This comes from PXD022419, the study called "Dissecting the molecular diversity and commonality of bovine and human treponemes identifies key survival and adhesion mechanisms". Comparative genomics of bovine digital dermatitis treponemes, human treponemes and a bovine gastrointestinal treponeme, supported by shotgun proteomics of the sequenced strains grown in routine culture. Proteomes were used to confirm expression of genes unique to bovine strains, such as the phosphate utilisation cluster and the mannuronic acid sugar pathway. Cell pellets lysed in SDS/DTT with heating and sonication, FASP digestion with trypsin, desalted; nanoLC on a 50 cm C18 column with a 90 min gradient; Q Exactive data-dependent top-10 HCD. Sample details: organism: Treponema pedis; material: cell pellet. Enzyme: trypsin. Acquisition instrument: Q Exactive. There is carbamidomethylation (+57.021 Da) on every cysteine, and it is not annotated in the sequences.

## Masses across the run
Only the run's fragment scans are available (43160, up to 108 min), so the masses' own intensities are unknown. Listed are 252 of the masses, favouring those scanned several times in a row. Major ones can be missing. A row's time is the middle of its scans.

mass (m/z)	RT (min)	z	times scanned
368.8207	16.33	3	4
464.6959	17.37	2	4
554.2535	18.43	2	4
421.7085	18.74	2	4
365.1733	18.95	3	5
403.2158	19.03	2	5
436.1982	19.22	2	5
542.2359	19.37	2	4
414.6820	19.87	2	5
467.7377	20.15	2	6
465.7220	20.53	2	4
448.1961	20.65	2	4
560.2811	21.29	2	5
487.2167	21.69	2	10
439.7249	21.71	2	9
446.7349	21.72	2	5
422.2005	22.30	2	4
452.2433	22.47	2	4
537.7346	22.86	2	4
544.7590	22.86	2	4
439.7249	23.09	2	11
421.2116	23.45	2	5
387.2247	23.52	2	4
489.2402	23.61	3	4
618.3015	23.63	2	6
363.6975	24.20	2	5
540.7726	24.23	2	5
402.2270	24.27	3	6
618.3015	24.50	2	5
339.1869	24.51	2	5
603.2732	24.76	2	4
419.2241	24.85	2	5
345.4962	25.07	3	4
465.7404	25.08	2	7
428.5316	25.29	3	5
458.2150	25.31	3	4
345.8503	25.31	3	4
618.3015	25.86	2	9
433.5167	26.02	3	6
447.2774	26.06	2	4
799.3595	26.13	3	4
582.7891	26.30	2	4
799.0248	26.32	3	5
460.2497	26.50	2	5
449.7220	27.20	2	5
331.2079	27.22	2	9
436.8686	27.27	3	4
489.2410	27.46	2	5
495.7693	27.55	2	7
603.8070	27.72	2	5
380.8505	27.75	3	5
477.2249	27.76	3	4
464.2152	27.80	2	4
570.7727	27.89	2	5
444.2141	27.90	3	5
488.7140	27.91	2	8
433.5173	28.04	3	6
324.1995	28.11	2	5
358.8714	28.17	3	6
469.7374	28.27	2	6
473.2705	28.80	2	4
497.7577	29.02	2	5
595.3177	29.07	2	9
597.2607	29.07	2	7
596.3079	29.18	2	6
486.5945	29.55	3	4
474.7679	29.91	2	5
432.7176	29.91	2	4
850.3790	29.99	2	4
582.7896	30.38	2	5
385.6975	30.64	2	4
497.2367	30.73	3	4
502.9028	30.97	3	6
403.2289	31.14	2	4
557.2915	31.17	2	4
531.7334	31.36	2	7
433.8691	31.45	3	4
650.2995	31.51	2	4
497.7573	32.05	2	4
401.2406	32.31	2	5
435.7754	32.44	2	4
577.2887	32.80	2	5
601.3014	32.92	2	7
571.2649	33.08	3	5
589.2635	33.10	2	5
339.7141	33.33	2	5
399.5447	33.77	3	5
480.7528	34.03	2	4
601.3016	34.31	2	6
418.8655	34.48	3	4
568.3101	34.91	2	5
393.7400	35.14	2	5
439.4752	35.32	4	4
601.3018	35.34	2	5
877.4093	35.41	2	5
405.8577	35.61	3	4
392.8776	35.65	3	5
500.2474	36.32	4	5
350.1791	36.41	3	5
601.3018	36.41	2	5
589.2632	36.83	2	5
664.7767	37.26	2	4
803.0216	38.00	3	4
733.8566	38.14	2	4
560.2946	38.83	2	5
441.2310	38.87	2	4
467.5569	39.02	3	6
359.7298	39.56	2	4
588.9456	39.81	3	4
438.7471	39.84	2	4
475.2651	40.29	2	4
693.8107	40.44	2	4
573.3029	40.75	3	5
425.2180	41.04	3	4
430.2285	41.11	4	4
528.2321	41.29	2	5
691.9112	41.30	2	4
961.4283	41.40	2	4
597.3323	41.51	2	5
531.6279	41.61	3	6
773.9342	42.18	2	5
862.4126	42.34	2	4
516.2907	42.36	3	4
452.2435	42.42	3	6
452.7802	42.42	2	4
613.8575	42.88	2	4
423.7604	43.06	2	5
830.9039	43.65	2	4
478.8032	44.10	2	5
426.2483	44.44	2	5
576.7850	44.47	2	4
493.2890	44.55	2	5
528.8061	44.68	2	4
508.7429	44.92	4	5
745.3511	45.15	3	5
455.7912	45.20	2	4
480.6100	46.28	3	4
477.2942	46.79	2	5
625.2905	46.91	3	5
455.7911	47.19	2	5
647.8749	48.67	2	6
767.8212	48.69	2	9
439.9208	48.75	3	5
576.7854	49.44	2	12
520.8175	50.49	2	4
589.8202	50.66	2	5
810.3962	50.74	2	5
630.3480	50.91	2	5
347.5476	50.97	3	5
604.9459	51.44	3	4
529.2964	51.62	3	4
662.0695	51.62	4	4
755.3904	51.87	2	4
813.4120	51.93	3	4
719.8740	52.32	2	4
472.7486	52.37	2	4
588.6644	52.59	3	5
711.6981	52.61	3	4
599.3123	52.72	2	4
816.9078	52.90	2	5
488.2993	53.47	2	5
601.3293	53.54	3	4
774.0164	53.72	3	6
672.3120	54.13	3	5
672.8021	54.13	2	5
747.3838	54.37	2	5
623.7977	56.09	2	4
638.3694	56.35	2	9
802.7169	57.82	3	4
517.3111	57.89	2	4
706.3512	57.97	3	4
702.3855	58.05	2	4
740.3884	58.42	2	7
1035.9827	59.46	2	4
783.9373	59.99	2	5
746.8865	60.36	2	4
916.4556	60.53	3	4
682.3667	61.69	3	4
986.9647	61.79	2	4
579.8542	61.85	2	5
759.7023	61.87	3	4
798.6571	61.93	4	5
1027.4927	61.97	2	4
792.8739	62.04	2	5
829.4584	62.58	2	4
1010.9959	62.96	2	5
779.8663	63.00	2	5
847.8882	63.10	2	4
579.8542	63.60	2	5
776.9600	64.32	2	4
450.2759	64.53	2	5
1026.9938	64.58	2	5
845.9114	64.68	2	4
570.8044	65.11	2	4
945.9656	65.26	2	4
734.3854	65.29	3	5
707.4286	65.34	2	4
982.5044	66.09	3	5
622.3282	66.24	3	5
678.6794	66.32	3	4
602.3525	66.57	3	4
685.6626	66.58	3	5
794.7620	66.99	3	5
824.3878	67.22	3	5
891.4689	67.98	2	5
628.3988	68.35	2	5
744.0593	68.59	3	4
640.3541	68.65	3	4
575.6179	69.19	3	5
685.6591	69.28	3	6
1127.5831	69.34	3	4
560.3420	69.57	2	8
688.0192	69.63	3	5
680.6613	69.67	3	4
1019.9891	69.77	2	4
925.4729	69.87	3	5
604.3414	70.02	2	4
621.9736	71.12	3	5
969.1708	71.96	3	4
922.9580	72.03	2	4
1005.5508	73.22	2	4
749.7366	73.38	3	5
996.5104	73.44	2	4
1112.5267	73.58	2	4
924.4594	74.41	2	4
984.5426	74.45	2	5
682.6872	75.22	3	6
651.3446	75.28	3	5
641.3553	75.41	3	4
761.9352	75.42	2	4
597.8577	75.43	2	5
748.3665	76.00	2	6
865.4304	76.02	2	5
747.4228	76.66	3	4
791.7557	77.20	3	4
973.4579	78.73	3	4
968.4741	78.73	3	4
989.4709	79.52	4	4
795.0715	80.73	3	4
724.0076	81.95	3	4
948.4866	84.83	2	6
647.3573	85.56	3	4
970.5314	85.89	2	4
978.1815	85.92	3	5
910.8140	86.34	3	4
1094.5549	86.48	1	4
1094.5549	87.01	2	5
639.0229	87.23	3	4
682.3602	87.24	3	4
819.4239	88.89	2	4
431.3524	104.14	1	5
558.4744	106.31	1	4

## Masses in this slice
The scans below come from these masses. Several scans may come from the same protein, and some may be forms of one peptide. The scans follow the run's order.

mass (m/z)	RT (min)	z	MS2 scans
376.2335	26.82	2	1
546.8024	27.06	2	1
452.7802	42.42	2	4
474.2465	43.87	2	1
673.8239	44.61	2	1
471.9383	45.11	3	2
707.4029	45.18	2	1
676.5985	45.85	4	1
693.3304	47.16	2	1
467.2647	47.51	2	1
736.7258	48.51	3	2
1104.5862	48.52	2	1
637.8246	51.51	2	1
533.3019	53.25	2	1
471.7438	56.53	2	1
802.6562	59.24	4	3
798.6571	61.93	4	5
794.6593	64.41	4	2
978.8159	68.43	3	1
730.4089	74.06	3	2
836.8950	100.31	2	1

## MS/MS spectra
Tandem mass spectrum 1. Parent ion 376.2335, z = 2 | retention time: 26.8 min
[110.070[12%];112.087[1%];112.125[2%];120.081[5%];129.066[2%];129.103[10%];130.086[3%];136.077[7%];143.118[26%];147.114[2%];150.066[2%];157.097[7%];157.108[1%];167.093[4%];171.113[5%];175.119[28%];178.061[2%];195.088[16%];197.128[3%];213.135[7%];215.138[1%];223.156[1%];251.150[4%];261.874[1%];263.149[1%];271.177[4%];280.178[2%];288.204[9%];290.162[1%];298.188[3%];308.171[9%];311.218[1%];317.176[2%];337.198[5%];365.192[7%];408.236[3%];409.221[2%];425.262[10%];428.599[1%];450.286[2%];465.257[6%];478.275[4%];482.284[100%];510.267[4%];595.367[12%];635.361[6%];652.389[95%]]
ID: VGIGHIR
Conf.: 99%
Alternatives: none in contention
Interpreted peaks: 482.28 is y4+, 652.39 is y6+, 175.12 is y1+, 143.12 is internal GI-CO, 195.09 is internal GH, 595.37 is y5+, 110.07 is H immonium, 425.26 is y3+, 129.10 is a2+, 308.17 is internal IGH, 288.20 is y2+, 365.19 is internal GIGH, 157.10 is b2+, 635.36 is y6-NH3+, 465.26 is y4-NH3+, 171.11 is internal GI, 271.18 is y2-NH3+, 251.15 is internal HI, 167.09 is internal GH-CO, 298.19 is y5++, 408.24 is y3-NH3+, 223.16 is internal HI-CO, 157.11 is y1-H2O+, 112.09 is R-NH3 immonium

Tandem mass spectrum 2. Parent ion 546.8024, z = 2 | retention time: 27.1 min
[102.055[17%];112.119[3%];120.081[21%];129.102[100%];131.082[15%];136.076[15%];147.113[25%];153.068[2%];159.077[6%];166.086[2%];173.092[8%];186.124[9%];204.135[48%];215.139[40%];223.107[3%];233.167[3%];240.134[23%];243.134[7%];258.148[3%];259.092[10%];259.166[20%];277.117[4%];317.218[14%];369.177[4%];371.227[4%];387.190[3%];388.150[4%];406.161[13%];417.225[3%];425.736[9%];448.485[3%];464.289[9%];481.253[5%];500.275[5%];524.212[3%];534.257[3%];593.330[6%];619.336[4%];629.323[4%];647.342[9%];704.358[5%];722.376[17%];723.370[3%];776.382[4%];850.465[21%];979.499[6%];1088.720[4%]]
ID: LEKEEFIGK
Conf.: 99%
Alternatives: none in contention
Interpreted peaks: 129.10 is y1-H2O+, 204.14 is y2+, 215.14 is a2+, 147.11 is y1+, 850.47 is y7+, 120.08 is F immonium, 722.38 is y6+, 102.06 is E immonium, 317.22 is y3+, 406.16 is internal EEF, 259.09 is internal EE, 186.12 is y2-H2O+, 425.74 is y7++, 464.29 is y4+, 243.13 is b2+, 593.33 is y5+, 979.50 is y8+, 704.36 is y6-H2O+, 481.25 is y8-H2O++, 500.28 is b4+, 629.32 is b5+, 776.38 is b6+, 277.12 is internal EF, 369.18 is internal EKE-H2O, 371.23 is b3+, 388.15 is internal EEF-H2O, 417.23 is y7-NH3++, 534.26 is internal KEEF, 387.19 is internal EKE

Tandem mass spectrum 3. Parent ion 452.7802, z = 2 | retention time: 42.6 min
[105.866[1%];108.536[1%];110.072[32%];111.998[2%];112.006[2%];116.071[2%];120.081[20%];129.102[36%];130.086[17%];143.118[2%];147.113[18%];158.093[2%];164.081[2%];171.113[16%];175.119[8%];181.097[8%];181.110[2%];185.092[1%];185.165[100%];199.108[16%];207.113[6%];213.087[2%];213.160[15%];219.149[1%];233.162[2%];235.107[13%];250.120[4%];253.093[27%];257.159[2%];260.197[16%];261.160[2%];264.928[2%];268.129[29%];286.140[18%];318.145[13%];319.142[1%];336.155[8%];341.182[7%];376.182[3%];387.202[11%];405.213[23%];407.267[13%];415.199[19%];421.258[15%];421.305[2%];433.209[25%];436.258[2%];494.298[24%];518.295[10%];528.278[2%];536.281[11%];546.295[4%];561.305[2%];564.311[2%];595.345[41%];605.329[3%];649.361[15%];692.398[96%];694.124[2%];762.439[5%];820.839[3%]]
ID: IVPTSFLK
Conf.: 99%
Alternatives: none in contention
Interpreted peaks: 185.17 is a2+, 692.40 is y6+, 595.35 is y5+, 129.10 is y1-H2O+, 268.13 is internal PTS-H2O, 433.21 is internal PTSF, 494.30 is y4+, 120.08 is F immonium, 286.14 is internal PTS, 147.11 is y1+, 130.09 is y1-NH3+, 199.11 is internal PT, 171.11 is internal PT-CO, 260.20 is y2+, 213.16 is b2+, 318.15 is internal TSF-H2O, 235.11 is internal SF, 407.27 is y3+, 181.10 is internal PT-H2O, 336.16 is internal TSF, 207.11 is internal SF-CO, 546.30 is internal PTSFL, 261.16 is internal FL

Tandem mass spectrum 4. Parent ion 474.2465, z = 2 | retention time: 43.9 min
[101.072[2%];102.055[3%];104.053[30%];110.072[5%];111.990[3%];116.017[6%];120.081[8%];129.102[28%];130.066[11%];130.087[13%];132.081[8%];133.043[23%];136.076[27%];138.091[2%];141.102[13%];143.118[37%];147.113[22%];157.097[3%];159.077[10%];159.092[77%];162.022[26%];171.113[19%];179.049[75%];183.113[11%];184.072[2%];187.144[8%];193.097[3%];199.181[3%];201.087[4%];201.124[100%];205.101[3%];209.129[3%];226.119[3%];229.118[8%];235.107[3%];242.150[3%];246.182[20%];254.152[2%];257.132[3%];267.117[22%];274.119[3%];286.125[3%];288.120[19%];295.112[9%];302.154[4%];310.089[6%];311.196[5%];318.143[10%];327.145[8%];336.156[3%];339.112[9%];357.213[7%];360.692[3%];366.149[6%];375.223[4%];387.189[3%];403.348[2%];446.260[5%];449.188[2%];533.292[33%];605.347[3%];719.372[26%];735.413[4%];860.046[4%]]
ID: DLWSAEVK
Conf.: 99%
Alternatives: none in contention
Interpreted peaks: 201.12 is a2+, 159.09 is W immonium, 533.29 is y5+, 129.10 is y1-H2O+, 719.37 is y6+, 147.11 is y1+, 246.18 is y2+, 288.12 is internal SAE, 130.09 is y1-NH3+, 229.12 is b2+, 357.21 is y3-H2O+, 446.26 is y4+, 375.22 is y3+, 387.19 is internal SAEV, 102.06 is E immonium

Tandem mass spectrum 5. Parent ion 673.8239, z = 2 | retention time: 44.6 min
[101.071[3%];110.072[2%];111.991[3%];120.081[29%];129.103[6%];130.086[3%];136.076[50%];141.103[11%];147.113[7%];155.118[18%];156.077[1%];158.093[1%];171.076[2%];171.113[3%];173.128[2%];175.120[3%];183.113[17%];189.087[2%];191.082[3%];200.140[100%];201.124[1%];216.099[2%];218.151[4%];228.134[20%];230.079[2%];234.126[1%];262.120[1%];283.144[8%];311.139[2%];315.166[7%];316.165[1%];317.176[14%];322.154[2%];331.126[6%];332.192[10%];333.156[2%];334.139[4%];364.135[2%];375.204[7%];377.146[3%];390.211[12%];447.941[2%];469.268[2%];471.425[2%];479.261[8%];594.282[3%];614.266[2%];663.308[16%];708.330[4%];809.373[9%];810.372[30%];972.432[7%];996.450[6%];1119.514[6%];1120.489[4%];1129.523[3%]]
ID: NIFYTNDFNAK
Conf.: 99%
Alternatives: none in contention
Interpreted peaks: 200.14 is a2+, 136.08 is Y immonium, 120.08 is F immonium, 228.13 is b2+, 332.19 is y3+, 809.37 is y7+, 283.14 is internal FY-CO, 479.26 is y4+, 972.43 is y8+, 375.20 is b3+, 315.17 is y3-NH3+, 147.11 is y1+, 129.10 is y1-H2O+, 1119.51 is y9+, 331.13 is internal TND, 708.33 is y6+, 218.15 is y2+, 377.15 is internal NDF, 594.28 is y5+, 130.09 is y1-NH3+, 216.10 is internal TN, 311.14 is internal FY, 333.16 is internal FNA, 230.08 is internal ND, 201.12 is y2-NH3+, 262.12 is internal FN

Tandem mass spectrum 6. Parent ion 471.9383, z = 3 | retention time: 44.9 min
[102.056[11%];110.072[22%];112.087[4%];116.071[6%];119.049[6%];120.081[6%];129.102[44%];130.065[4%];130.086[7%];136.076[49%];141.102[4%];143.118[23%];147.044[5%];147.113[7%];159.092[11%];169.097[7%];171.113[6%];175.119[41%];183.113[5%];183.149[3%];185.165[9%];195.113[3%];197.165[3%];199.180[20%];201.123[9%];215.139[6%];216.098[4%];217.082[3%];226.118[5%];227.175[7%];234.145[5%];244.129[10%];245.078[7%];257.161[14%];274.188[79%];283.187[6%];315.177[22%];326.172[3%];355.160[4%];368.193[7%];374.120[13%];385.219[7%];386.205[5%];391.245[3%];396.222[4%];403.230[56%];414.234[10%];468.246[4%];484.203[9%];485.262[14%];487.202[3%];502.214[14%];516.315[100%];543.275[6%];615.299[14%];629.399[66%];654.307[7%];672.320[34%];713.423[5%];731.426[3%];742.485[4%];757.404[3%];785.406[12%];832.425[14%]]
ID: GIKDEEILIEVR
Conf.: 99%
Alternatives: none in contention
Interpreted peaks: 516.32 is y4+, 274.19 is y2+, 629.40 is y5+, 403.23 is y3+, 175.12 is y1+, 672.32 is b6+, 143.12 is a2+, 199.18 is internal IL-CO, 485.26 is internal EEIL, 257.16 is y2-NH3+, 502.21 is internal KDEE, 374.12 is internal DEE, 785.41 is b7+, 102.06 is E immonium, 244.13 is internal KD, 414.23 is b4+, 227.18 is internal IL, 245.08 is internal DE, 385.22 is y3-H2O+, 654.31 is b6-H2O+, 543.28 is b5+, 171.11 is b2+, 386.21 is y3-NH3+, 141.10 is b3-H2O++, 742.49 is y6+, 396.22 is b4-H2O+, 112.09 is R-NH3 immonium, 487.20 is internal DEEI, 217.08 is internal DE-CO

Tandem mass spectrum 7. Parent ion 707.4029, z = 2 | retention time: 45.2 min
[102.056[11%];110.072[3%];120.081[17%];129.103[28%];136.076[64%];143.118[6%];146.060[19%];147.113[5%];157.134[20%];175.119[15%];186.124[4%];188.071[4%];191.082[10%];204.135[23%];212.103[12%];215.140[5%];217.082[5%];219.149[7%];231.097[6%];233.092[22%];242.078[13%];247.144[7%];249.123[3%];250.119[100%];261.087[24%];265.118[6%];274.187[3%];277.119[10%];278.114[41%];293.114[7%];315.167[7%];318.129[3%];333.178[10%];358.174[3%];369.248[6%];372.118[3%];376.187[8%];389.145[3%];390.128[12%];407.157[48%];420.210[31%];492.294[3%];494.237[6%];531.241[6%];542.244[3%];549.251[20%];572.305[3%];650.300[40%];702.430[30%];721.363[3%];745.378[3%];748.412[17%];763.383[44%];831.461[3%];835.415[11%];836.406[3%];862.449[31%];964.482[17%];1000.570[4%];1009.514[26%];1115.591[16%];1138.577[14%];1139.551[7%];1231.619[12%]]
ID: GIKDEEILIEVR
Conf.: 90%
Alternatives: none in contention
Interpreted peaks: 1115.59 is y9+, 175.12 is y1+, 102.06 is E immonium, 143.12 is a2+, 1000.57 is y8+, 274.19 is y2+
Probably mixed in: NYEFVLTESEGK (2+, m/z 708.34): 147.11 is y1+, 204.14 is y2+, 278.11 is b2+, 333.18 is y3+, 407.16 is b3+, 420.21 is y4+, 549.25 is y5+, 650.30 is y6+, 763.38 is y7+, 862.45 is y8+, 1009.51 is y9+

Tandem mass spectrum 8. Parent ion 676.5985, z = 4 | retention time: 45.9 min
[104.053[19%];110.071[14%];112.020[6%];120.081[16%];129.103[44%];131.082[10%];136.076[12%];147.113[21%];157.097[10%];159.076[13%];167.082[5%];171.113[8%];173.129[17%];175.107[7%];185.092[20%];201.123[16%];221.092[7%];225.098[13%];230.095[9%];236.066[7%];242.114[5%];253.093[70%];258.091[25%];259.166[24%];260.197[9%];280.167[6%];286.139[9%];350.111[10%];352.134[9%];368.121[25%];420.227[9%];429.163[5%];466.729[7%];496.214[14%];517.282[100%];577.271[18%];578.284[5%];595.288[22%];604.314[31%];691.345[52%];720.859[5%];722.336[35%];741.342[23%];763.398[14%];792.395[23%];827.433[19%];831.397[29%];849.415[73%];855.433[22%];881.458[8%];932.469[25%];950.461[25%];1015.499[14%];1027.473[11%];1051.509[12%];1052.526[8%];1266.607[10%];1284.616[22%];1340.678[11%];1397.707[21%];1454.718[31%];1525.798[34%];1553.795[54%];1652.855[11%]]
ID: DHDKVFLGDKEIGVVTTGTSSPCLK
Conf.: 99%
Alternatives: none in contention
Interpreted peaks: 517.28 is y4+, 849.42 is y8+, 253.09 is b2+, 1553.80 is b14+, 691.35 is y6+, 129.10 is y1-H2O+, 1525.80 is a14+, 1454.72 is b13+, 604.31 is y5+, 831.40 is y8-H2O+, 368.12 is b3+, 950.46 is y9+, 258.09 is internal PC, 792.40 is y7+, 855.43 is b7+, 1284.62 is b11+, 595.29 is b5+, 1397.71 is b12+, 147.11 is y1+, 185.09 is internal SP, 577.27 is b5-H2O+, 173.13 is internal VT-CO, 201.12 is internal VT, 120.08 is F immonium, 110.07 is H immonium, 496.21 is b4+, 225.10 is a2+, 159.08 is internal TG, 1051.51 is y10+, 1652.86 is b15+, 1027.47 is b9+, 131.08 is internal TG-CO, 157.10 is internal GV, 350.11 is b3-H2O+, 1266.61 is b11-H2O+, 260.20 is y2+, 420.23 is y3+, 230.10 is internal PC-CO, 286.14 is internal LGD, 171.11 is internal LG, 466.73 is y9-H2O++, 167.08 is internal SP-H2O

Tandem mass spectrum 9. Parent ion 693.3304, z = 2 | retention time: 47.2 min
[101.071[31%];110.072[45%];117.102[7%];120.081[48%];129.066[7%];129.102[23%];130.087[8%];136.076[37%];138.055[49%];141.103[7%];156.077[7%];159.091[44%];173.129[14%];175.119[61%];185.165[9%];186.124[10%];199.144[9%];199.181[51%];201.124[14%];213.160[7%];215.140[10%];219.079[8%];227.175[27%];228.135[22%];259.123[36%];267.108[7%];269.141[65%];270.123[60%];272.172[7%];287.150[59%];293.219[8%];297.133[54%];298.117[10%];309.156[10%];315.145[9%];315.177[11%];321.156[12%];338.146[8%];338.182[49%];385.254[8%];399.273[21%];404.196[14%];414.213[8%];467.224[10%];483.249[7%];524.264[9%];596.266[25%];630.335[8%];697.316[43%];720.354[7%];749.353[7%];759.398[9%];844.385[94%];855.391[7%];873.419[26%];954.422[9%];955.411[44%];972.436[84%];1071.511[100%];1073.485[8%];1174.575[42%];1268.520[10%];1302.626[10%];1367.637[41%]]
ID: QWVQFTEEYR
Conf.: 99%
Alternatives: none in contention
Interpreted peaks: 1071.51 is y8+, 844.39 is y6+, 972.44 is y7+, 175.12 is y1+, 287.15 is a2+, 297.13 is b2-H2O+, 338.18 is y2+, 120.08 is F immonium, 159.09 is W immonium, 955.41 is y7-NH3+, 697.32 is y5+, 136.08 is Y immonium, 101.07 is a1+, 596.27 is y4+, 228.14 is internal VQ, 321.16 is y2-NH3+, 298.12 is b2-NH3+, 467.22 is y3+, 315.15 is b2+, 524.26 is b4-H2O+, 954.42 is y7-H2O+, 414.21 is b3+

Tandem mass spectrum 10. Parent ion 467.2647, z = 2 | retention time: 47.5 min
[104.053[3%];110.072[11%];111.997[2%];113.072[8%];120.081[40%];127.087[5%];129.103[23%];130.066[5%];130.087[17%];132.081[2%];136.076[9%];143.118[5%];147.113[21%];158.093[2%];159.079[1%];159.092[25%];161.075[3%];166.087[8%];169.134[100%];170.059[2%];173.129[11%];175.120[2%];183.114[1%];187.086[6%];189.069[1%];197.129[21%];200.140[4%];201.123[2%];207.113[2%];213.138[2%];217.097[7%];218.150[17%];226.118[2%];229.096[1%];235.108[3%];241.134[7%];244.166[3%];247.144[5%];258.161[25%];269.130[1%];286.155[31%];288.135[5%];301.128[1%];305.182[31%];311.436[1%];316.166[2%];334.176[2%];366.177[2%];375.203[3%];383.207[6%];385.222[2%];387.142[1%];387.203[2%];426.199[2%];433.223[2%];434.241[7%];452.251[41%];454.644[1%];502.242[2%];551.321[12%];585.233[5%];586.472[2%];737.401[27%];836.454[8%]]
ID: PVWVFSAK
Conf.: 99%
Alternatives: none in contention
Interpreted peaks: 169.13 is a2+, 452.25 is y4+, 120.08 is F immonium, 286.16 is internal VW, 305.18 is y3+, 737.40 is y6+, 159.09 is W immonium, 258.16 is internal VW-CO, 129.10 is y1-H2O+, 147.11 is y1+, 197.13 is b2+, 218.15 is y2+, 130.09 is y1-NH3+, 551.32 is y5+, 217.10 is internal FS-H2O, 434.24 is y4-H2O+, 383.21 is b3+, 247.14 is internal VF, 200.14 is y2-H2O+, 235.11 is internal FS, 385.22 is internal VWV, 207.11 is internal FS-CO, 433.22 is internal WVF, 334.18 is internal VFS, 201.12 is y2-NH3+, 316.17 is internal VFS-H2O

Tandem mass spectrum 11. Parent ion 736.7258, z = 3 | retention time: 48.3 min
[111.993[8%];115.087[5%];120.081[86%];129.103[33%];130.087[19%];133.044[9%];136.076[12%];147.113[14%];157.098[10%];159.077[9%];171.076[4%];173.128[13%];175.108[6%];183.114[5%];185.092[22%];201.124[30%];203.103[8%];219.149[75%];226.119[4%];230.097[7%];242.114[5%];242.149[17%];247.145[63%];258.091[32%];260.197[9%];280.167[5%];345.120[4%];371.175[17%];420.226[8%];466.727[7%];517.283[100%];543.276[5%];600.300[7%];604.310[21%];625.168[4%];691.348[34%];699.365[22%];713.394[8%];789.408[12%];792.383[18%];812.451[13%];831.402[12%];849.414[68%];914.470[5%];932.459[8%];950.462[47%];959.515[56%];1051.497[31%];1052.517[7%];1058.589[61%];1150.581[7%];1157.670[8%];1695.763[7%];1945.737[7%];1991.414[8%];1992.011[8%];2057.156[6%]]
Against scan 8, the neutral mass is about 495.21 Da lighter. The peaks in common include scan 8's y3+, y4+, y5+, y6+, y7+, y8+, y9+ and y10+. Moved by the same mass: scan 8's b11+ to 789.41 (b7+ here), b13+ to 959.52 (b9+ here), b14+ to 1058.59 (b10+ here), b15+ to 1157.67 (b11+ here).
ID: VFLGDKEIGVVTTGTSSPCLK
Conf.: 99%
Alternatives: none in contention
Interpreted peaks: 517.28 is y4+, 120.08 is F immonium, 219.15 is a2+, 849.41 is y8+, 247.15 is b2+, 1058.59 is b10+, 959.52 is b9+, 950.46 is y9+, 691.35 is y6+, 129.10 is y1-H2O+, 258.09 is internal PC, 1051.50 is y10+, 201.12 is internal VT, 185.09 is internal SP, 604.31 is y5+, 130.09 is y1-NH3+, 792.38 is y7+, 371.18 is internal PCL, 147.11 is y1+, 173.13 is internal VT-CO, 789.41 is b7+, 831.40 is y8-H2O+, 157.10 is internal GV, 260.20 is y2+, 133.04 is C(cam) immonium, 159.08 is internal TG, 203.10 is internal TT, 420.23 is y3+, 932.46 is y9-H2O+, 1157.67 is b11+, 1150.58 is y11+, 230.10 is internal PC-CO, 466.73 is y9-H2O++, 175.11 is internal TT-CO, 183.11 is internal VT-H2O, 345.12 is internal SPC

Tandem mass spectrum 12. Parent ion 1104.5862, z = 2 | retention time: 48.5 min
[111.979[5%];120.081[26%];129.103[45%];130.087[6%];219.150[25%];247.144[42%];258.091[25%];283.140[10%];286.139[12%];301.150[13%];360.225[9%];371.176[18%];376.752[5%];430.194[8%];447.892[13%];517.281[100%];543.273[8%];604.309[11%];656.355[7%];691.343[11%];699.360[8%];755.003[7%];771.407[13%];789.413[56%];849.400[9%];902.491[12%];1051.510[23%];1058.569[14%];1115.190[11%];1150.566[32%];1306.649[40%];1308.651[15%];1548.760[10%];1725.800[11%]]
Same neutral mass as scan 11, at another charge and at about the same time. The peaks in common include that scan's b7+, b10+, y4+, y5+, y6+, y8+, y10+ and y11+.
ID: VFLGDKEIGVVTTGTSSPCLK
Conf.: 99%
Alternatives: none in contention
Interpreted peaks: 517.28 is y4+, 789.41 is b7+, 129.10 is y1-H2O+, 247.14 is b2+, 1306.65 is y13+, 1150.57 is y11+, 120.08 is F immonium, 258.09 is internal PC, 219.15 is a2+, 1051.51 is y10+, 371.18 is internal PCL, 1058.57 is b10+, 771.41 is b7-H2O+, 301.15 is internal GDK, 902.49 is b8+, 286.14 is internal LGD, 691.34 is y6+, 604.31 is y5+, 1548.76 is y15+, 849.40 is y8+, 360.23 is b3+, 130.09 is y1-NH3+

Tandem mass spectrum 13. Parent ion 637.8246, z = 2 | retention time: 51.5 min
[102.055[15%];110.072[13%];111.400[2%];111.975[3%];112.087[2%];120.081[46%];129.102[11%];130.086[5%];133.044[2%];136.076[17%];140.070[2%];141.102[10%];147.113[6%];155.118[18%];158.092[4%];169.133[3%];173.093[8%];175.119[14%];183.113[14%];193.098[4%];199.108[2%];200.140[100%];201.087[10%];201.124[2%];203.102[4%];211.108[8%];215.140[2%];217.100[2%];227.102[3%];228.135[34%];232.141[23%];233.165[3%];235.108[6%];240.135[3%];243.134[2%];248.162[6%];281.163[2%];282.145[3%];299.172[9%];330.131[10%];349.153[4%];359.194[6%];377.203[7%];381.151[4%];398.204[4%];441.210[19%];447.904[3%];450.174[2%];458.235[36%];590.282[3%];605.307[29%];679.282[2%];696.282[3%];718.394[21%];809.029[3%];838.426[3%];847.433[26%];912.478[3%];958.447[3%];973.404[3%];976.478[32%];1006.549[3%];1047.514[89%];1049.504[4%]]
ID: NIAEELFPEGR
Conf.: 99%
Alternatives: none in contention
Interpreted peaks: 200.14 is a2+, 1047.51 is y9+, 120.08 is F immonium, 458.24 is y4+, 228.14 is b2+, 976.48 is y8+, 605.31 is y5+, 847.43 is y7+, 232.14 is y2+, 718.39 is y6+, 441.21 is y4-NH3+, 102.06 is E immonium, 175.12 is y1+, 330.13 is internal AEE, 201.09 is internal AE, 299.17 is b3+, 173.09 is internal AE-CO, 211.11 is b2-NH3+, 158.09 is y1-NH3+, 282.15 is b3-NH3+, 227.10 is internal PE, 243.13 is internal EL, 215.14 is internal EL-CO, 281.16 is b3-H2O+, 112.09 is R-NH3 immonium, 199.11 is internal PE-CO

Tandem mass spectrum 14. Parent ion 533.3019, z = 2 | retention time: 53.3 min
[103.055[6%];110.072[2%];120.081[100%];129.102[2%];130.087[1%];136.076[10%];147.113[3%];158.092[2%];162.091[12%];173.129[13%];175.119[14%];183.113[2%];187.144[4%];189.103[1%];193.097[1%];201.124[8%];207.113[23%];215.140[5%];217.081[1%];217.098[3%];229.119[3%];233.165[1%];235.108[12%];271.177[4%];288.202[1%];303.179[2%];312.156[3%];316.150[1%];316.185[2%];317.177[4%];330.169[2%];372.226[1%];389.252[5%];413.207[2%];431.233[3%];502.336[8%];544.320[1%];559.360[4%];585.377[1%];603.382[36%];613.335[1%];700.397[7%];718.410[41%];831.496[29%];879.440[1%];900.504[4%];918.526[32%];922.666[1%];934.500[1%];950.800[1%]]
ID: FSLDTLTIR
Conf.: 99%
Alternatives: none in contention
Interpreted peaks: 120.08 is F immonium, 718.41 is y6+, 603.38 is y5+, 918.53 is y8+, 831.50 is y7+, 207.11 is a2+, 175.12 is y1+, 173.13 is internal SL-CO, 235.11 is b2+, 201.12 is internal SL, 502.34 is y4+, 700.40 is y6-H2O+, 215.14 is internal TL, 389.25 is y3+, 187.14 is internal TL-CO, 271.18 is y2-NH3+, 217.10 is b2-H2O+, 312.16 is internal LDT-H2O, 229.12 is internal LD, 158.09 is y1-NH3+, 183.11 is internal SL-H2O, 330.17 is internal LDT, 316.19 is internal TLT, 372.23 is y3-NH3+, 217.08 is internal DT, 316.15 is internal SLD, 288.20 is y2+, 585.38 is y5-H2O+

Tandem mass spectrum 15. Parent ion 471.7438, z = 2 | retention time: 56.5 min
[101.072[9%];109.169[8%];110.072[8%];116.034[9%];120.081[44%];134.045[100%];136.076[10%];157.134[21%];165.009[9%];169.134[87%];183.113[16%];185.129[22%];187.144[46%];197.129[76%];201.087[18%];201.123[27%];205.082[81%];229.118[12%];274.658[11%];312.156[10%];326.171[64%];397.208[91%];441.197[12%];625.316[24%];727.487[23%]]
ID: LDPVEALAD
Conf.: 99%
Alternatives: none in contention
Interpreted peaks: 134.05 is y1+, 397.21 is internal PVEA, 205.08 is y2+, 326.17 is b3+, 201.12 is a2+, 625.32 is b6+, 229.12 is b2+, 441.20 is internal DPVE, 312.16 is internal DPV, 116.03 is y1-H2O+

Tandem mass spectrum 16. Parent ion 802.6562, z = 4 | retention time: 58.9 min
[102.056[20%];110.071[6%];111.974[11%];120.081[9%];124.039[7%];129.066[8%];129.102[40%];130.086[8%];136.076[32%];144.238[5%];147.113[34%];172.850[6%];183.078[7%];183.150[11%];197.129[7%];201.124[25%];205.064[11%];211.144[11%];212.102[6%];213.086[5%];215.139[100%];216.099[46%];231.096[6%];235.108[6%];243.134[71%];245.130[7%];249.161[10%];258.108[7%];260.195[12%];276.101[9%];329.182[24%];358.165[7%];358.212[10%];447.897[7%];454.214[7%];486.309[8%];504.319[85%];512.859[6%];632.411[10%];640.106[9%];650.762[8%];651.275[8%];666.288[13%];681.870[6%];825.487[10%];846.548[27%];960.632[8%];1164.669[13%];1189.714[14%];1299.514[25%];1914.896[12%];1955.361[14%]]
ID: LEAGM(ox)PLYGHEM(ox)NEETLATELTLKPFIK
Conf.: 90%
Alternatives: none in contention
Interpreted peaks: 215.14 is a2+, 504.32 is y4+, 243.13 is b2+, 129.10 is y1-H2O+, 147.11 is y1+, 136.08 is Y immonium, 846.55 is y7+, 102.06 is E immonium, 1189.71 is y10+, 260.20 is y2+, 211.14 is internal PL, 205.06 is internal GM(ox), 183.15 is internal PL-CO, 358.21 is internal PFI, 632.41 is y5+, 120.08 is F immonium, 276.10 is internal AGM(ox), 486.31 is y4-H2O+, 130.09 is y1-NH3+, 129.07 is internal AG, 258.11 is internal EAG, 245.13 is internal PF, 231.10 is internal ET, 110.07 is H immonium, 213.09 is internal ET-H2O

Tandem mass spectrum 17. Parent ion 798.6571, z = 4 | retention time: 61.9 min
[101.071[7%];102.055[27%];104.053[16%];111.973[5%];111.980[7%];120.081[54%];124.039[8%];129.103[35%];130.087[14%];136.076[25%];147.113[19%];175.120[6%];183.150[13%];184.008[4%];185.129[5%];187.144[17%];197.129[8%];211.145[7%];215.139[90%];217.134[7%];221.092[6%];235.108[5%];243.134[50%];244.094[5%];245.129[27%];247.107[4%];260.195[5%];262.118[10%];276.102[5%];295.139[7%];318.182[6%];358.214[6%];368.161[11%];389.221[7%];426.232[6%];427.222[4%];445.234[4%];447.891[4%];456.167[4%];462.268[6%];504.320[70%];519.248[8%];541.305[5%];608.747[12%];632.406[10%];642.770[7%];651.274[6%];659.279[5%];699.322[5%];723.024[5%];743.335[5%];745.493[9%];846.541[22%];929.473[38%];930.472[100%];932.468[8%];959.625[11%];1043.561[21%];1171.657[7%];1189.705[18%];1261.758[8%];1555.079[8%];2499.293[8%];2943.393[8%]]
ID: LEAGM(ox)PLYGHEMNEETLATELTLKPFIK
Conf.: 45%
Alternatives: LEAGMPLYGHEM(ox)NEETLATELTLKPFIK 45%
Localization is not certain.
Interpreted peaks (best match): 215.14 is a2+, 504.32 is y4+, 120.08 is F immonium, 243.13 is b2+, 129.10 is y1-H2O+, 245.13 is internal PF, 102.06 is E immonium, 136.08 is Y immonium, 846.54 is y7+, 147.11 is y1+, 1189.71 is y10+, 104.05 is M immonium, 130.09 is y1-NH3+, 183.15 is internal PL-CO, 959.63 is y8+, 632.41 is y5+, 745.49 is y6+, 217.13 is internal PF-CO, 211.15 is internal PL, 221.09 is internal YG, 244.09 is internal NE, 185.13 is internal LA, 260.20 is y2+, 276.10 is internal AGM(ox)

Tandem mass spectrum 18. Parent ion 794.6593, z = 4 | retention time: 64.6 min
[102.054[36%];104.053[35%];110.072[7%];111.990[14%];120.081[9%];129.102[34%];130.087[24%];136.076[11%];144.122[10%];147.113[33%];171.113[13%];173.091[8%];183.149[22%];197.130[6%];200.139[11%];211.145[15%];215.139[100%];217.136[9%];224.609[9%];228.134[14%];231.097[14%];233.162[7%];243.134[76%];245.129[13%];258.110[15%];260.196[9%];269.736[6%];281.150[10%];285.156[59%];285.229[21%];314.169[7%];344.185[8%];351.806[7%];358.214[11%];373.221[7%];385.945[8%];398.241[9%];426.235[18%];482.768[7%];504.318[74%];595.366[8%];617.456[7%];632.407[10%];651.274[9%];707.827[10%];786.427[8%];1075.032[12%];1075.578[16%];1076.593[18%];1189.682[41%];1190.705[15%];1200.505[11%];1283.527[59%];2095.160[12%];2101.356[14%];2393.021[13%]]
Relative to scan 16, the neutral mass is about 31.99 Da lighter. Shared peaks include scan 16's b2+, y1+, y2+, y4+ and y5+.
ID: LEAGMPLYGHEMNEETLATELTLKPFIK
Conf.: 90%
Alternatives: none in contention
Interpreted peaks: 215.14 is a2+, 243.13 is b2+, 504.32 is y4+, 102.05 is E immonium, 104.05 is M immonium, 129.10 is y1-H2O+, 147.11 is y1+, 130.09 is y1-NH3+, 258.11 is internal EAG, 358.21 is internal PFI, 136.08 is Y immonium, 632.41 is y5+, 120.08 is F immonium, 260.20 is y2+, 595.37 is y10++, 373.22 is internal KPF, 110.07 is H immonium, 314.17 is b3+

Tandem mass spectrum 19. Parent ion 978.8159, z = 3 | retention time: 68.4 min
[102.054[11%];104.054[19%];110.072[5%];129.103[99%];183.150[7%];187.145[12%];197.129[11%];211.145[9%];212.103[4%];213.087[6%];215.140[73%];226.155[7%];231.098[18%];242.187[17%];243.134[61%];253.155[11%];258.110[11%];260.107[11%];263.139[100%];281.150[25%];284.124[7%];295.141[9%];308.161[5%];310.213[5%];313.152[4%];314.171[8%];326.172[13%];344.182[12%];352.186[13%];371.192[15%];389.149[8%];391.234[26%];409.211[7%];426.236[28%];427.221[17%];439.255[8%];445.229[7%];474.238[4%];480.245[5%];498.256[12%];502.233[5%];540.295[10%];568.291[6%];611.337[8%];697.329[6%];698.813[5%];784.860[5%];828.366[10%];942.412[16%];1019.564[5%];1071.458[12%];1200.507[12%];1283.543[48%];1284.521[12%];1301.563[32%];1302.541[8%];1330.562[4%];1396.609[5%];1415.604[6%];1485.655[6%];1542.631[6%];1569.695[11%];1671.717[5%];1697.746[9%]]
Relative to scan 18, this peptide measures about 241.18 Da lighter. Recurring here: that scan's b2+ and b3+. Shifted by that mass: scan 18's y4+ to 263.14 (y2+ here), y5+ to 391.23 (y3+ here).
ID: LEAGMPLYGHEMNEETLATELTLKPF
Conf.: 90%
Alternatives: none in contention
Interpreted peaks: 263.14 is y2+, 215.14 is a2+, 243.13 is b2+, 391.23 is y3+, 104.05 is M immonium, 371.19 is b4+, 326.17 is internal ETL-H2O, 344.18 is internal ETL, 258.11 is internal EAG, 102.05 is E immonium, 260.11 is internal AGM, 314.17 is b3+, 389.15 is internal EAGM, 445.23 is internal TELT, 697.33 is internal PLYGHE, 568.29 is internal PLYGH, 110.07 is H immonium, 502.23 is b5+, 474.24 is a5+

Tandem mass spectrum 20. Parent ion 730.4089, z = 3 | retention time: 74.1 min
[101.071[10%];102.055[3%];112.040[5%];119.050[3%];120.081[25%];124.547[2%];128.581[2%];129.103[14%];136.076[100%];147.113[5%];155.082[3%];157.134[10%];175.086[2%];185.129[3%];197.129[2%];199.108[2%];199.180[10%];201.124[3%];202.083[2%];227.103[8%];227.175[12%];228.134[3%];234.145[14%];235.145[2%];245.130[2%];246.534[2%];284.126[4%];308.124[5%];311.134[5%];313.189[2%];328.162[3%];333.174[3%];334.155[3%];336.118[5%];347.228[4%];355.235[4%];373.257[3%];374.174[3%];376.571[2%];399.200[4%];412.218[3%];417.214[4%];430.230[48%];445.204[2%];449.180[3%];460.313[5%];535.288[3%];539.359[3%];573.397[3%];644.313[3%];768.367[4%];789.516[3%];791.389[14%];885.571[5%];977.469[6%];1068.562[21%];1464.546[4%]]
ID: LLNSEDIEYVQAQILLISK
Conf.: 90%
Alternatives: none in contention
Interpreted peaks: 136.08 is Y immonium, 234.15 is y2+, 129.10 is y1-H2O+, 227.18 is b2+, 199.18 is a2+, 101.07 is Q immonium, 885.57 is y8+, 460.31 is y4+, 147.11 is y1+, 347.23 is y3+, 355.24 is internal QIL, 328.16 is internal QAQ, 573.40 is y5+, 102.06 is E immonium, 313.19 is internal AQI

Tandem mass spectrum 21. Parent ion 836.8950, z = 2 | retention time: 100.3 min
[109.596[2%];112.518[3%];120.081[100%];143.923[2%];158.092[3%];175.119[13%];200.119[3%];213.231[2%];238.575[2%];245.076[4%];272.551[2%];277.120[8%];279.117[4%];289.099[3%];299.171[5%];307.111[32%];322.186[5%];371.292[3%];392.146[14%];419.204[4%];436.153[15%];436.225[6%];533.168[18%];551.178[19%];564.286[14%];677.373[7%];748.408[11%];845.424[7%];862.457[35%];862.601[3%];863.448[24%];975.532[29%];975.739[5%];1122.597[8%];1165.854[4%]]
ID: (fo)-MFEDFINALQNFR
Conf.: 85%
Alternatives: other 15%
Interpreted peaks: 120.08 is F immonium, 862.46 is y7+, 307.11 is b2+, 975.53 is y8+, 551.18 is b4+, 533.17 is b4-H2O+, 436.15 is b3+, 564.29 is y4+, 392.15 is internal FED, 175.12 is y1+, 748.41 is y6+, 277.12 is internal FE, 1122.60 is y9+, 677.37 is y5+, 845.42 is y7-NH3+, 436.23 is y3+, 322.19 is y2+, 299.17 is internal INA, 245.08 is internal ED, 279.12 is a2+, 419.20 is y3-NH3+, 158.09 is y1-NH3+, 289.10 is b2-H2O+

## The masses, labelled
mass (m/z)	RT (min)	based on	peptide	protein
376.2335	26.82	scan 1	VGIGHIR	gcvT
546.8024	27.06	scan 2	LEKEEFIGK	gcvT
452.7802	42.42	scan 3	IVPTSFLK	gcvT
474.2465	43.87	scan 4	DLWSAEVK	Permease (S6A2R8)
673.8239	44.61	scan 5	NIFYTNDFNAK	Permease (S6A2R8)
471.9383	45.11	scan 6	GIKDEEILIEVR	gcvT
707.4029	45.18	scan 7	GIKDEEILIEVR	gcvT
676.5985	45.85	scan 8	DHDKVFLGDKEIGVVTTGTSSPCLK	gcvT
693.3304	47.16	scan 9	QWVQFTEEYR	Permease (S6A2R8)
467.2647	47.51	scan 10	PVWVFSAK	Permease (S6A2R8)
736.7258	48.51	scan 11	VFLGDKEIGVVTTGTSSPCLK	gcvT
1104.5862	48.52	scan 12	VFLGDKEIGVVTTGTSSPCLK	gcvT
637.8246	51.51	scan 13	NIAEELFPEGR	Permease (S6A2R8)
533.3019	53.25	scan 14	FSLDTLTIR	Permease (S6A2R8)
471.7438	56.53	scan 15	LDPVEALAD	Permease (S6A2R8)
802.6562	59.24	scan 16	LEAGM(ox)PLYGHEM(ox)NEETLATELTLKPFIK	gcvT
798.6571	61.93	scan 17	LEAGM(ox)PLYGHEMNEETLATELTLKPFIK (site uncertain)	gcvT
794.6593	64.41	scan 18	LEAGMPLYGHEMNEETLATELTLKPFIK	gcvT
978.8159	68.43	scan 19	LEAGMPLYGHEMNEETLATELTLKPF	gcvT
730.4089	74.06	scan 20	LLNSEDIEYVQAQILLISK	Permease (S6A2R8)
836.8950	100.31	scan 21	(fo)-MFEDFINALQNFR	Permease (S6A2R8)

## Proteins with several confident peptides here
- Scans 1, 2, 3, 6, 7, 8, 11, 12, 16, 17, 18 and 19: 8 peptides of aminomethyltransferase (gcvT, S5ZVJ4, Treponema pedis). These scans cover residues 231-267, 292-323, 327-338 and 346-353 of its 357 residues.
- Scans 4, 5, 9, 10, 13, 14, 15, 20 and 21: 9 peptides of Permease (TPE_0415, S6A2R8, Treponema pedis). These scans cover residues 1-13, 54-62, 72-81, 93-103, 154-164, 229-255, 264-271 and 412-420 of its 420 residues.